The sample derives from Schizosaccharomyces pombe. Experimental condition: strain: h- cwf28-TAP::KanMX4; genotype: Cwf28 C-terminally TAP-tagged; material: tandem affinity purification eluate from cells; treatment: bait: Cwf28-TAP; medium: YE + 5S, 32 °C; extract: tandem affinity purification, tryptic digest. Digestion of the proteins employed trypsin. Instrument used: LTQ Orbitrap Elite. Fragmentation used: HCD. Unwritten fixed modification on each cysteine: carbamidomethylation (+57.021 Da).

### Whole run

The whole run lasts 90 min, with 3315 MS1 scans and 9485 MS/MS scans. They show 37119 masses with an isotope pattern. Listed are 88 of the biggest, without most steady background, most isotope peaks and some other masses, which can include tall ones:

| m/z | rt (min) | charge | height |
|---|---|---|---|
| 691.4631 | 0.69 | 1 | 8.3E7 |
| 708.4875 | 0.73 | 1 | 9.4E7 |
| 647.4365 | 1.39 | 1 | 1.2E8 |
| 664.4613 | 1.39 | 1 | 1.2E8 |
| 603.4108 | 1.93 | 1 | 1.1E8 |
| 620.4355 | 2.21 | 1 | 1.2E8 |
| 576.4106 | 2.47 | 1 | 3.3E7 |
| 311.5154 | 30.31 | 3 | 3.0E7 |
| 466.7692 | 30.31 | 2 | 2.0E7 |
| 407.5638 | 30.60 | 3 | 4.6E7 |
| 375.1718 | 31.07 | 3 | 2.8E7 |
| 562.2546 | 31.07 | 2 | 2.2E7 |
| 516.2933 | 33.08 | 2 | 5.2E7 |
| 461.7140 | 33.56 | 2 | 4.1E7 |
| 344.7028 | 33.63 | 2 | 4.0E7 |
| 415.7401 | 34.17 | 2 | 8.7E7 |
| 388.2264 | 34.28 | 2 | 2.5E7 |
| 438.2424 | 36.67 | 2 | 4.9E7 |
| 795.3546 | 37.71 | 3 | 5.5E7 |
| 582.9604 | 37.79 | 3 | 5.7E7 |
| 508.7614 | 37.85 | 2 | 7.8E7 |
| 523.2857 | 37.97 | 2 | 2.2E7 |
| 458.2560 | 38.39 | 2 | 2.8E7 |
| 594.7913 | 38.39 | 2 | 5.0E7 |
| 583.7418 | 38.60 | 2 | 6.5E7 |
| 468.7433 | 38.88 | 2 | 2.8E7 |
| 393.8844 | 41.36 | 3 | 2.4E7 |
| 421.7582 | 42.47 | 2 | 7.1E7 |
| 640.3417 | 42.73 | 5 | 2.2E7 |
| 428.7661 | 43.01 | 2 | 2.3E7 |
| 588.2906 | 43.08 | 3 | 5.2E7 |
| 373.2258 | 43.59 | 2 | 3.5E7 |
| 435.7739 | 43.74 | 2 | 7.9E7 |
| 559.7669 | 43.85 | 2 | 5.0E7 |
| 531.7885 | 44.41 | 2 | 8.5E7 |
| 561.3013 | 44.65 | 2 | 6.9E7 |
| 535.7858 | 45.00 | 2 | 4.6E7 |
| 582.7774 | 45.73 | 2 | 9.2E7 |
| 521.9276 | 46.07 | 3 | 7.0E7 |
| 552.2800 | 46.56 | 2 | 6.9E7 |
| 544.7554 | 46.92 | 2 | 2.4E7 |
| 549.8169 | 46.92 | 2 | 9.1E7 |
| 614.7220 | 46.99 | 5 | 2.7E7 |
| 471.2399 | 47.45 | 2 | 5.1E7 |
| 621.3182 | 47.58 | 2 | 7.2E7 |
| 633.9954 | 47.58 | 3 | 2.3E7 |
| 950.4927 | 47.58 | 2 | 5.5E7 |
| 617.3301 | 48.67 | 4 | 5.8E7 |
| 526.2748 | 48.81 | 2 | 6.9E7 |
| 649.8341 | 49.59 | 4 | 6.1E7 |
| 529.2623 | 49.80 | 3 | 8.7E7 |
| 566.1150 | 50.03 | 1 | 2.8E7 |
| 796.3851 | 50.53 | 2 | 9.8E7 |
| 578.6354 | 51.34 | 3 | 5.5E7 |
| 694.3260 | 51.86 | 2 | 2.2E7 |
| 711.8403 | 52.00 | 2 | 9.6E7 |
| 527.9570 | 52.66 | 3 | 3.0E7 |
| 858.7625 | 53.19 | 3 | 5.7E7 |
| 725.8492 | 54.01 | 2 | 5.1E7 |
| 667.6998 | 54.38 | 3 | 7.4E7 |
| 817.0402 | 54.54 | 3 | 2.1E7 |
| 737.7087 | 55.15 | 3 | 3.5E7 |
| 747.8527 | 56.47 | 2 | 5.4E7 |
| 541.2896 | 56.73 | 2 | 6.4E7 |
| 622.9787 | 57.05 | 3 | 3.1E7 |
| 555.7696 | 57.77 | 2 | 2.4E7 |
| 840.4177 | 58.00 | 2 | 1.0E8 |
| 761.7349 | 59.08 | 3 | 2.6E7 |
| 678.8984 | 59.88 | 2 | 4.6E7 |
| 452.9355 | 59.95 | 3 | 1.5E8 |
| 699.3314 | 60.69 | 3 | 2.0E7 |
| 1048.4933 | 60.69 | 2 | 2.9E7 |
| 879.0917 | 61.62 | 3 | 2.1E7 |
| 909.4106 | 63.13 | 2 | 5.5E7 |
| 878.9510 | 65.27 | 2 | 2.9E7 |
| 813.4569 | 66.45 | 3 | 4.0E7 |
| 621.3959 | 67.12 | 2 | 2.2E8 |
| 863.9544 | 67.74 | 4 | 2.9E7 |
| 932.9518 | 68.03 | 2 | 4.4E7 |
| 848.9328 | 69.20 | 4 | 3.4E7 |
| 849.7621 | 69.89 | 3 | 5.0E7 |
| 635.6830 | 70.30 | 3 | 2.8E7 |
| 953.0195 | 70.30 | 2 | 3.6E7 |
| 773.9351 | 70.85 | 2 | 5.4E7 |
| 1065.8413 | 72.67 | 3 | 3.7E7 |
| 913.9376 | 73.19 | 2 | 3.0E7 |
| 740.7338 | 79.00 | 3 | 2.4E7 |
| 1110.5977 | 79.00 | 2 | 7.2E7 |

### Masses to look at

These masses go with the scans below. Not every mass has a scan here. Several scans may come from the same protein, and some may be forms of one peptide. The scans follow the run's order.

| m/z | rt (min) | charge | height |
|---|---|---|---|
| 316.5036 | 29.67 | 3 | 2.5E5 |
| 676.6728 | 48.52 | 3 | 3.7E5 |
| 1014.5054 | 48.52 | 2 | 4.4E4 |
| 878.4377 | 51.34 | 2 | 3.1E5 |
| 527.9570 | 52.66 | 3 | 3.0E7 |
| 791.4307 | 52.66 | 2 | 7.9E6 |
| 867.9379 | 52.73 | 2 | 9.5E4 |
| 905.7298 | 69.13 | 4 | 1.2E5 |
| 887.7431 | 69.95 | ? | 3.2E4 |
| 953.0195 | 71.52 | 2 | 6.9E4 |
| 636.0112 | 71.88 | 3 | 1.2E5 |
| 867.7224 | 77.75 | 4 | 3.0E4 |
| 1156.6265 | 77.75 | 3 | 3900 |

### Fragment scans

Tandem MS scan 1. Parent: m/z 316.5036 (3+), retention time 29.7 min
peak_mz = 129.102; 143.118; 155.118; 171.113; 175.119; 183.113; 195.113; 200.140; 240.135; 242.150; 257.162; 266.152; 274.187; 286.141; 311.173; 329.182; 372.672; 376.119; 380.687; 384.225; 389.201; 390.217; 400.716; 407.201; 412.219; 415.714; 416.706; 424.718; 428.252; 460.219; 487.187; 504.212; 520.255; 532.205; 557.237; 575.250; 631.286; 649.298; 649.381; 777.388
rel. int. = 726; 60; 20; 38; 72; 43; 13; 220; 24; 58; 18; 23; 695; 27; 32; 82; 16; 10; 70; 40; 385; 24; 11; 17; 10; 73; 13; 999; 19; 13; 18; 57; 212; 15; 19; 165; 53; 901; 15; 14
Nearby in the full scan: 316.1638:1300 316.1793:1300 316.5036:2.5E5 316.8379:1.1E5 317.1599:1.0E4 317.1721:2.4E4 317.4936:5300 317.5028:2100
Matched peaks: 175.119 (y_1); 274.187 (y_2); 195.113 (y_3^2); 520.255 (y_4); 649.298 (y_5); 777.388 (y_6); 389.201 (y_6^2); 424.718 (y_7^2); 171.113 (b_2); 428.252 (b_4); 257.162 (y_2-NH3); 631.286 (y_5-H2O); 380.687 (y_6-NH3^2); 415.714 (y_7-H2O^2); 143.118 (a_2); 200.140 (int AK); 311.173 (int AKE-H2O); 329.182 (int AKE); 376.119 (int EMD); 504.212 (int KEMD)
ID: VAKEMDVR
Estimated probability: 99%
Competing matches: none close
From: Pre-mRNA-splicing factor ATP-dependent RNA helicase-like protein cdc28 (cdc28, Q10752)

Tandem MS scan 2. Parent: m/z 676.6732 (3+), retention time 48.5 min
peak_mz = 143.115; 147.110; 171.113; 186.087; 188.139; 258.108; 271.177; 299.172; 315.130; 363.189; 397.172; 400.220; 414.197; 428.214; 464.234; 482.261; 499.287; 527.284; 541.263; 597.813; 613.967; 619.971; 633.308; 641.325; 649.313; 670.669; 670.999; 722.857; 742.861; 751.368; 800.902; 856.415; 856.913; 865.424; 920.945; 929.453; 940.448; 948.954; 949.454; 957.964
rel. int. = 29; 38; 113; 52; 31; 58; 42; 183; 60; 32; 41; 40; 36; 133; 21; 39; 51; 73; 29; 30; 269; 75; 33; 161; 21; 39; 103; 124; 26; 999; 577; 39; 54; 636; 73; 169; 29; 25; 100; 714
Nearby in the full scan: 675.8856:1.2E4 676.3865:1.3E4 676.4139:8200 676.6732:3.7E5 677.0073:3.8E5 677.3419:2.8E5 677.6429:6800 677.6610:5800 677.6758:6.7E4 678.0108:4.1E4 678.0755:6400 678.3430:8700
Matched peaks: 147.110 (y_1); 363.189 (y_3); 464.234 (y_4); 649.313 (y_6); 541.263 (y_9^2); 597.813 (y_10^2); 641.325 (y_11^2); 722.857 (y_12^2); 751.368 (y_13^2); 800.902 (y_14^2); 865.424 (y_15^2); 929.453 (y_16^2); 619.971 (y_16^3); 957.964 (y_17^2); 171.113 (b_2); 299.172 (b_3); 428.214 (b_4); 527.284 (b_5); 742.861 (y_13-NH3^2); 856.415 (y_15-H2O^2); 856.913 (y_15-NH3^2); 920.945 (y_16-NH3^2); 948.954 (y_17-H2O^2); 949.454 (y_17-NH3^2); 271.177 (a_3); 400.220 (a_4); 499.287 (a_5); 670.669 (prec-H2O^3); 670.999 (prec-NH3^3); 186.087 (int GQ); 258.108 (int QE); 315.130 (int GQE); 414.197 (int GQEV)
ID: LGQEVGYSIRFENATSEK
Estimated probability: 99%
Competing matches: none close
From: Pre-mRNA-splicing factor ATP-dependent RNA helicase-like protein cdc28 (cdc28, Q10752)

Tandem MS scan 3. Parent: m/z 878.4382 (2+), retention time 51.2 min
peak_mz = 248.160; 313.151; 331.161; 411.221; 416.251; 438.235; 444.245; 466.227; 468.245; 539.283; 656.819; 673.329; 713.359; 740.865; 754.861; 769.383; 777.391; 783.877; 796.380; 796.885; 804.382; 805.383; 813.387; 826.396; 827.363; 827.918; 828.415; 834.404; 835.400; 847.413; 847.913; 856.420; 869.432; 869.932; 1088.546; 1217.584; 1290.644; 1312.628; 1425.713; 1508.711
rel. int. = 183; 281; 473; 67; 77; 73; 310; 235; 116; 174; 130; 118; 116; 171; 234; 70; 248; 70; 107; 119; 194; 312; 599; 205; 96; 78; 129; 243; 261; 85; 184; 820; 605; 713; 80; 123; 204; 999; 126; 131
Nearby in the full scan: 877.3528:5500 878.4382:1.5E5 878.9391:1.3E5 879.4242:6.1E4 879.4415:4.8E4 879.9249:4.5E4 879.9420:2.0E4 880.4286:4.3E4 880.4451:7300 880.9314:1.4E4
Matched peaks: 248.160 (y_2); 411.221 (y_3); 468.245 (y_4); 539.283 (y_5); 827.363 (y_7); 1312.628 (y_11); 656.819 (y_11^2); 1425.713 (y_12); 713.359 (y_12^2); 777.391 (y_13^2); 827.918 (y_14^2); 331.161 (b_3); 444.245 (b_4); 1217.584 (b_10); 673.329 (b_12^2); 1508.711 (b_13); 754.861 (b_13^2); 805.383 (b_14^2); 313.151 (b_3-H2O); 796.380 (b_14-H2O^2); 416.251 (a_4); 869.432 (prec-H2O^2); 796.885 (b_14-H2O^2 isotope); 828.415 (y_14^2 isotope); 869.932 (prec-H2O^2 isotope)
ID: TTQLPQFLHEAGYTK plus a sodium ion in place of a proton (+21.982 Da), site not determined
Estimated probability: 90%
Competing matches: none close
From: Pre-mRNA-splicing factor ATP-dependent RNA helicase-like protein cdc28 (cdc28, Q10752)

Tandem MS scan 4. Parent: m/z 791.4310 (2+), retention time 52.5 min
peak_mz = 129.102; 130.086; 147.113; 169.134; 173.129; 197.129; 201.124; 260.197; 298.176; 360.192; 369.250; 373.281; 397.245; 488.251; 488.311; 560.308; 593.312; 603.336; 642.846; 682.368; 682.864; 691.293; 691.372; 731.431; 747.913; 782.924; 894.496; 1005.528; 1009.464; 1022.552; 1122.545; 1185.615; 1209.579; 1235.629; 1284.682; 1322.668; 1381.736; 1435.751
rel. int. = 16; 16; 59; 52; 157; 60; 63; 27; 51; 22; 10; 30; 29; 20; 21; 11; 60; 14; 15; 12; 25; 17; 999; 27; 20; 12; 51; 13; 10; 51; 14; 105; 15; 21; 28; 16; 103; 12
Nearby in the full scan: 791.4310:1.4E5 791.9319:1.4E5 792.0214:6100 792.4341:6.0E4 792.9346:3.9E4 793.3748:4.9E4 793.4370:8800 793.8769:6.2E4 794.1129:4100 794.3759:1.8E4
Matched peaks: 147.113 (y_1); 260.197 (y_2); 373.281 (y_3); 488.311 (y_4); 603.336 (y_5); 731.431 (y_6); 894.496 (y_7); 1022.552 (y_8); 1185.615 (y_9); 593.312 (y_9^2); 1284.682 (y_10); 642.846 (y_10^2); 1381.736 (y_11); 691.372 (y_11^2); 747.913 (y_12^2); 201.124 (b_2); 298.176 (b_3); 397.245 (b_4); 560.308 (b_5); 1209.579 (b_10); 1322.668 (b_11); 1435.751 (b_12); 129.102 (y_1-H2O); 130.086 (y_1-NH3); 1005.528 (y_8-NH3); 682.368 (y_11-H2O^2); 682.864 (y_11-NH3^2); 173.129 (a_2); 369.250 (a_4); 782.924 (prec-NH3^2); 169.134 (int PV-CO); 197.129 (int PV); 360.192 (int PVY); 488.251 (int PVYQ)
ID: SLPVYQYKDDLLK
Estimated probability: 99%
Competing matches: none close
From: Pre-mRNA-splicing factor ATP-dependent RNA helicase-like protein cdc28 (cdc28, Q10752)

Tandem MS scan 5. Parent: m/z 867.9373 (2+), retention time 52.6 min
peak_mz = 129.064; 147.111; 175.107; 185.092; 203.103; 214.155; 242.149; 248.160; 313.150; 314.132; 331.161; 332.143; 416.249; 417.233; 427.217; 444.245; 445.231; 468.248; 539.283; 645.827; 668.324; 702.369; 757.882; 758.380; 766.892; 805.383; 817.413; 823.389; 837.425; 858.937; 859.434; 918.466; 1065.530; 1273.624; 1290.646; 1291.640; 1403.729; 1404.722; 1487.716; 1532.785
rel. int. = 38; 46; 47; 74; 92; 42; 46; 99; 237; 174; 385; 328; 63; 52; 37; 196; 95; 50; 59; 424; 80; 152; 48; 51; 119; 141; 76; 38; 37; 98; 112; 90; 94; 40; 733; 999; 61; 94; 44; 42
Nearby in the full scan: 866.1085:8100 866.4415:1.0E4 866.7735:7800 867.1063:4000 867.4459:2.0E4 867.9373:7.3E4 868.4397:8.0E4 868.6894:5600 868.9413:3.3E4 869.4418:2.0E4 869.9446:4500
Compared with scan 3, the neutral mass is about 21.00 Da lighter. Recurring here: scan 3's y_2, y_4 and y_5. Moved by the same mass, divided by the ion's charge: scan 3's b_13 to 1487.716, y_13^2 to 766.892.
Matched peaks: 147.111 (y_1); 248.160 (y_2); 468.248 (y_4); 539.283 (y_5); 668.324 (y_6); 805.383 (y_7); 918.466 (y_8); 1065.530 (y_9); 1290.646 (y_11); 645.827 (y_11^2); 1403.729 (y_12); 702.369 (y_12^2); 1532.785 (y_13); 766.892 (y_13^2); 203.103 (b_2); 332.143 (b_3); 445.231 (b_4); 817.413 (b_7); 1487.716 (b_13); 1273.624 (y_11-NH3); 757.882 (y_13-H2O^2); 758.380 (y_13-NH3^2); 185.092 (b_2-H2O); 314.132 (b_3-H2O); 427.217 (b_4-H2O); 175.107 (a_2); 417.233 (a_4); 858.937 (prec-H2O^2); 859.434 (prec-H2O^2 isotope); 1291.640 (y_11 isotope); 1404.722 (y_12 isotope)
ID: TTQ(deam)LPQFLHEAGYTK
Estimated probability: 98%
Competing matches: none close
From: Pre-mRNA-splicing factor ATP-dependent RNA helicase-like protein cdc28 (cdc28, Q10752)

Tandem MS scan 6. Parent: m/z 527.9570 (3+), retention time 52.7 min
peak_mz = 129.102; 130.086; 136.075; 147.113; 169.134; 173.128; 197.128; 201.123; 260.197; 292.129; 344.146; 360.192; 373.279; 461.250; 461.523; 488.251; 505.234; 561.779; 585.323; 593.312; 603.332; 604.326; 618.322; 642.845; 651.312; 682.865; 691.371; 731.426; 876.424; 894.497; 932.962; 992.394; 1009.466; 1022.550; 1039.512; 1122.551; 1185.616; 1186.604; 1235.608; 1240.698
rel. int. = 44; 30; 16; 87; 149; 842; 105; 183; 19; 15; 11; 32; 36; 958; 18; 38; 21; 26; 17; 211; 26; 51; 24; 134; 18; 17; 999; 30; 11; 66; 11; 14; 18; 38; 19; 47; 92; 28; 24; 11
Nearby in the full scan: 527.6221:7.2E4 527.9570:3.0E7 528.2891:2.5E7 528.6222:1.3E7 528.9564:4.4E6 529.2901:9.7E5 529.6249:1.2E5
Same neutral mass as scan 4, in a different charge state and at about the same time. Recurring here: scan 4's y_5, y_6, y_7, y_8, y_9, y_9^2, y_10^2 and y_11^2.
Matched peaks: 147.113 (y_1); 260.197 (y_2); 373.279 (y_3); 603.332 (y_5); 731.426 (y_6); 894.497 (y_7); 1022.550 (y_8); 1185.616 (y_9); 593.312 (y_9^2); 642.845 (y_10^2); 691.371 (y_11^2); 461.250 (y_11^3); 201.123 (b_2); 129.102 (y_1-H2O); 130.086 (y_1-NH3); 585.323 (y_5-H2O); 682.865 (y_11-NH3^2); 173.128 (a_2); 169.134 (int PV-CO); 197.128 (int PV); 292.129 (int YQ); 344.146 (int DDL); 360.192 (int PVY); 488.251 (int PVYQ); 651.312 (int PVYQY); 136.075 (immonium Y)
ID: SLPVYQYKDDLLK
Estimated probability: 99%
Competing matches: none close
From: Pre-mRNA-splicing factor ATP-dependent RNA helicase-like protein cdc28 (cdc28, Q10752)

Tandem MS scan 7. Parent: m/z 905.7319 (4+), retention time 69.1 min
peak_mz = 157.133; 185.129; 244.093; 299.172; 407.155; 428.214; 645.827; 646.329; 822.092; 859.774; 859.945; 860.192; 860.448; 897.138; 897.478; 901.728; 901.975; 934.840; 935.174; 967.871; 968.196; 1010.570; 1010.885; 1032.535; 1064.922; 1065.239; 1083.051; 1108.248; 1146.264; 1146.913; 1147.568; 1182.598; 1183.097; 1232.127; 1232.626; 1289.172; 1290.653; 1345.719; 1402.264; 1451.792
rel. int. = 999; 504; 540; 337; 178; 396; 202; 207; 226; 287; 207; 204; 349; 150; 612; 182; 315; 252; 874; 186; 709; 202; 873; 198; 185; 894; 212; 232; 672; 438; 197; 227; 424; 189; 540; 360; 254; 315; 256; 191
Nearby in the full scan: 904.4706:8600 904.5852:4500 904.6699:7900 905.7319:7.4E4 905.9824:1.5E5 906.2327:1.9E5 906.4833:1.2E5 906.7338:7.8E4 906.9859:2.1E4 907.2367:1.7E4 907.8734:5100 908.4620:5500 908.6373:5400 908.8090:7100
Matched peaks: 1290.653 (y_11); 645.827 (y_11^2); 1182.598 (y_22^2); 1232.127 (y_23^2); 897.138 (y_25^3); 934.840 (y_26^3); 967.871 (y_27^3); 185.129 (b_2); 299.172 (b_3); 428.214 (b_4); 157.133 (a_2); 407.155 (int NEY); 646.329 (y_11^2 isotope); 1183.097 (y_22^2 isotope); 1232.626 (y_23^2 isotope)
ID: AINEYQVLLIVAETGSGKTTQLPQFLHEAGYTK
Estimated probability: 90%
Competing matches: none close
From: Pre-mRNA-splicing factor ATP-dependent RNA helicase-like protein cdc28 (cdc28, Q10752)

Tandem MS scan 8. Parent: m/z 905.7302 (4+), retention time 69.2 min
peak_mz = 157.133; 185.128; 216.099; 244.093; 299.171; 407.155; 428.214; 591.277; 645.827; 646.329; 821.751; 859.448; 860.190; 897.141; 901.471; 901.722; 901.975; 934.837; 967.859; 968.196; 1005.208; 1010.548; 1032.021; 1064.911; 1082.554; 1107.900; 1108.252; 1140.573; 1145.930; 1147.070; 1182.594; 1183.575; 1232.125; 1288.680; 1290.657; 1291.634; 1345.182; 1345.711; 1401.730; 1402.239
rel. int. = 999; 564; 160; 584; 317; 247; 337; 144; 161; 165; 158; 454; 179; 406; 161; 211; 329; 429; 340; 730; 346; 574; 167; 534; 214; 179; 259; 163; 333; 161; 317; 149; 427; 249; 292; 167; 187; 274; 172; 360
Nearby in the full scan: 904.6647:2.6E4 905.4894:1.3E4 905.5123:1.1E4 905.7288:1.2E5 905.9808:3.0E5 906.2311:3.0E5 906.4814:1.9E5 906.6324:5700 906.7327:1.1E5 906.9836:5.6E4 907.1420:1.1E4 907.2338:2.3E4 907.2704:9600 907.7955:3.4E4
The same precursor as scan 7 and at about the same time. Recurring here: scan 7's b_4, y_11, y_11^2, y_22^2, y_23^2, y_25^3, y_26^3 and y_27^3.
Matched peaks: 1290.657 (y_11); 645.827 (y_11^2); 1032.021 (y_19^2); 1082.554 (y_20^2); 1147.070 (y_21^2); 1182.594 (y_22^2); 1232.125 (y_23^2); 821.751 (y_23^3); 1288.680 (y_24^2); 859.448 (y_24^3); 897.141 (y_25^3); 934.837 (y_26^3); 967.859 (y_27^3); 1010.548 (y_28^3); 1064.911 (y_29^3); 1145.930 (y_31^3); 185.128 (b_2); 299.171 (b_3); 428.214 (b_4); 591.277 (b_5); 157.133 (a_2); 901.471 (prec-NH3^4); 216.099 (int NE-CO); 244.093 (int NE); 407.155 (int NEY); 646.329 (y_11^2 isotope); 901.722 (prec-NH3^4 isotope); 901.975 (prec-NH3^4 2nd isotope); 968.196 (y_27^3 isotope)
ID: AINEYQVLLIVAETGSGKTTQLPQFLHEAGYTK
Estimated probability: 90%
Competing matches: none close
From: Pre-mRNA-splicing factor ATP-dependent RNA helicase-like protein cdc28 (cdc28, Q10752)

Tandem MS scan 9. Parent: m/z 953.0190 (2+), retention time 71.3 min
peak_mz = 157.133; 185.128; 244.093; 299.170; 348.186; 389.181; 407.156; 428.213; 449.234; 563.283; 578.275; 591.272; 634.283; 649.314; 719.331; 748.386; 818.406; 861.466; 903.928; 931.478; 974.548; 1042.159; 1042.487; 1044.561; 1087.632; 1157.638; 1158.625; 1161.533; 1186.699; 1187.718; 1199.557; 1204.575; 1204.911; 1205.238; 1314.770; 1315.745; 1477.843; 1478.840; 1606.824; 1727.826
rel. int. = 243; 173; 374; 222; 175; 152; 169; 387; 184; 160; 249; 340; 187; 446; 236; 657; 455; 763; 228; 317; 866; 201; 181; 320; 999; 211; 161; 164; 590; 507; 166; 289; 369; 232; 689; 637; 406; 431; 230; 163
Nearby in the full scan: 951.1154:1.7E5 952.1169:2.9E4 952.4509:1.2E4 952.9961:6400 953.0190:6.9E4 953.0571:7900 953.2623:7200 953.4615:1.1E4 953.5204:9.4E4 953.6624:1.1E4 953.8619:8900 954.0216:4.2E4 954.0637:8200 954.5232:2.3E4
Relative to scan 8, this peptide measures about 1714.87 Da lighter. The peaks in common include that scan's b_2, b_3, b_4 and b_5.
Matched peaks: 348.186 (y_4); 449.234 (y_5); 578.275 (y_6); 649.314 (y_7); 748.386 (y_8); 861.466 (y_9); 974.548 (y_10); 1087.632 (y_11); 1186.699 (y_12); 1314.770 (y_13); 1477.843 (y_14); 185.128 (b_2); 299.170 (b_3); 428.213 (b_4); 591.272 (b_5); 719.331 (b_6); 818.406 (b_7); 931.478 (b_8); 1044.561 (b_9); 1157.638 (b_10); 157.133 (a_2); 563.283 (a_5); 244.093 (int NE); 407.156 (int NEY); 1478.840 (y_14 isotope)
ID: AINEYQVLLIVAETGSGK
Estimated probability: 99%
Competing matches: none close
From: Pre-mRNA-splicing factor ATP-dependent RNA helicase-like protein cdc28 (cdc28, Q10752)

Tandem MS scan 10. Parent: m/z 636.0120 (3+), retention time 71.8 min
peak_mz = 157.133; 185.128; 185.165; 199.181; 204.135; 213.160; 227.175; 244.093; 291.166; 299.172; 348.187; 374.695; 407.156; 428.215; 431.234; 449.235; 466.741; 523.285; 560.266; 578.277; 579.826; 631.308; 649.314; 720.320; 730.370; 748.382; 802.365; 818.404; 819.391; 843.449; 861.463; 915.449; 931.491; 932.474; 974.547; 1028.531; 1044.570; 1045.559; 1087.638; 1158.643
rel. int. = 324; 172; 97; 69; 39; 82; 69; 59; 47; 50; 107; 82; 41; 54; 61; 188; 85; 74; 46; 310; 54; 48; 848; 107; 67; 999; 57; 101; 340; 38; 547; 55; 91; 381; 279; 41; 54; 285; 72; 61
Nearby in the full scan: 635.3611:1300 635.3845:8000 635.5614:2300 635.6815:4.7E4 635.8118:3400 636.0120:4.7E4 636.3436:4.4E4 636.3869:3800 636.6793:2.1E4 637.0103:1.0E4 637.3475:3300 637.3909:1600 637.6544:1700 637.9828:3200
Relative to scan 9, the neutral mass is about 0.99 Da heavier. The peaks in common include that scan's y_4, y_5, y_6, y_7, y_8, y_9, y_10 and y_11. Moved by the same mass: scan 9's b_6 to 720.320, b_7 to 819.391, b_8 to 932.474, b_9 to 1045.559, b_10 to 1158.643.
Matched peaks: 204.135 (y_2); 291.166 (y_3); 348.187 (y_4); 449.235 (y_5); 578.277 (y_6); 649.314 (y_7); 748.382 (y_8); 374.695 (y_8^2); 861.463 (y_9); 431.234 (y_9^2); 974.547 (y_10); 1087.638 (y_11); 185.128 (b_2); 299.172 (b_3); 428.215 (b_4); 720.320 (b_6); 819.391 (b_7); 932.474 (b_8); 1045.559 (b_9); 1158.643 (b_10); 560.266 (y_6-H2O); 631.308 (y_7-H2O); 730.370 (y_8-H2O); 843.449 (y_9-H2O); 802.365 (b_7-NH3); 915.449 (b_8-NH3); 1028.531 (b_9-NH3); 157.133 (a_2); 185.165 (int VL-CO); 199.181 (int LL-CO); 213.160 (int VL); 227.175 (int LL); 244.093 (int NE); 407.156 (int NEY)
ID: AINEYQ(deam)VLLIVAETGSGK
Estimated probability: 95%
Competing matches: none close
From: Pre-mRNA-splicing factor ATP-dependent RNA helicase-like protein cdc28 (cdc28, Q10752)

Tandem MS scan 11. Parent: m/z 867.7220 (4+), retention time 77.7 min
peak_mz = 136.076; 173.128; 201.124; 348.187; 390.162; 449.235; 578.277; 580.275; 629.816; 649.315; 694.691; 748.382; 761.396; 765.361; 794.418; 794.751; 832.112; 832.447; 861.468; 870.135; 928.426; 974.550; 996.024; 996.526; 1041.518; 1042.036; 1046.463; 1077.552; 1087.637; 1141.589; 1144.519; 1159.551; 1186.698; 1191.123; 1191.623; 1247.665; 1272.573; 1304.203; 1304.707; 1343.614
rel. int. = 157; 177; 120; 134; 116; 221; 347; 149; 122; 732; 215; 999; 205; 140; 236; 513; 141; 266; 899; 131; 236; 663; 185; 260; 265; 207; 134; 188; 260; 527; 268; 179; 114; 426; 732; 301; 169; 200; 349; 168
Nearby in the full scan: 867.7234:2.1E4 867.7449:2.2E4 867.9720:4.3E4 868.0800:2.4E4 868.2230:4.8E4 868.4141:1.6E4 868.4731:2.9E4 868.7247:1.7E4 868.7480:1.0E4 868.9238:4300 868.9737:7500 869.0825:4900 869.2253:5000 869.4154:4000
Relative to scan 9, the neutral mass is about 1562.84 Da heavier. The peaks in common include that scan's y_5, y_6, y_7, y_8, y_9, y_10, y_11 and y_12.
Matched peaks: 348.187 (y_4); 449.235 (y_5); 578.277 (y_6); 649.315 (y_7); 748.382 (y_8); 861.468 (y_9); 974.550 (y_10); 1087.637 (y_11); 1186.698 (y_12); 201.124 (b_2); 996.024 (b_17^2); 1077.552 (b_18^2); 1141.589 (b_19^2); 761.396 (b_19^3); 1191.123 (b_20^2); 794.418 (b_20^3); 1247.665 (b_21^2); 832.112 (b_21^3); 1304.203 (b_22^2); 173.128 (a_2); 136.076 (immonium Y); 794.751 (b_20^3 isotope); 832.447 (b_21^3 isotope); 996.526 (b_17^2 isotope); 1191.623 (b_20^2 isotope); 1304.707 (b_22^2 isotope)
ID: SLPVYQYKDDLLKAINEYQVLLIVAETGSGK
Estimated probability: 90%
Competing matches: none close
From: Pre-mRNA-splicing factor ATP-dependent RNA helicase-like protein cdc28 (cdc28, Q10752)

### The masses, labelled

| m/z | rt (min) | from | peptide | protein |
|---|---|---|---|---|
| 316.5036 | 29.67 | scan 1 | VAKEMDVR | cdc28 |
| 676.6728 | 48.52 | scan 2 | LGQEVGYSIRFENATSEK | cdc28 |
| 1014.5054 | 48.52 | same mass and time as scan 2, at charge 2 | LGQEVGYSIRFENATSEK | cdc28 |
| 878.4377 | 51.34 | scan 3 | TTQLPQFLHEAGYTK + a sodium ion in place of a proton (+21.982 Da) (site open) | cdc28 |
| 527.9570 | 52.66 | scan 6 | SLPVYQYKDDLLK | cdc28 |
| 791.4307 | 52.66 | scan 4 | SLPVYQYKDDLLK | cdc28 |
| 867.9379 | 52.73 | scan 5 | TTQ(deam)LPQFLHEAGYTK | cdc28 |
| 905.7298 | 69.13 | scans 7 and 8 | AINEYQVLLIVAETGSGKTTQLPQFLHEAGYTK | cdc28 |
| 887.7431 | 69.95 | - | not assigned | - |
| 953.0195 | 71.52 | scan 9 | AINEYQVLLIVAETGSGK | cdc28 |
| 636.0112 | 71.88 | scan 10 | AINEYQ(deam)VLLIVAETGSGK | cdc28 |
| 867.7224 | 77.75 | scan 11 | SLPVYQYKDDLLKAINEYQVLLIVAETGSGK | cdc28 |
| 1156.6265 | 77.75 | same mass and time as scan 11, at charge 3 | SLPVYQYKDDLLKAINEYQVLLIVAETGSGK | cdc28 |

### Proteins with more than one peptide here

- Scans 1, 2, 3, 4, 5, 6, 7, 8, 9, 10 and 11: 7 peptides of Pre-mRNA-splicing factor ATP-dependent RNA helicase-like protein cdc28 (cdc28, Q10752). These scans cover residues 417-462 and 484-509 of its 1055 residues.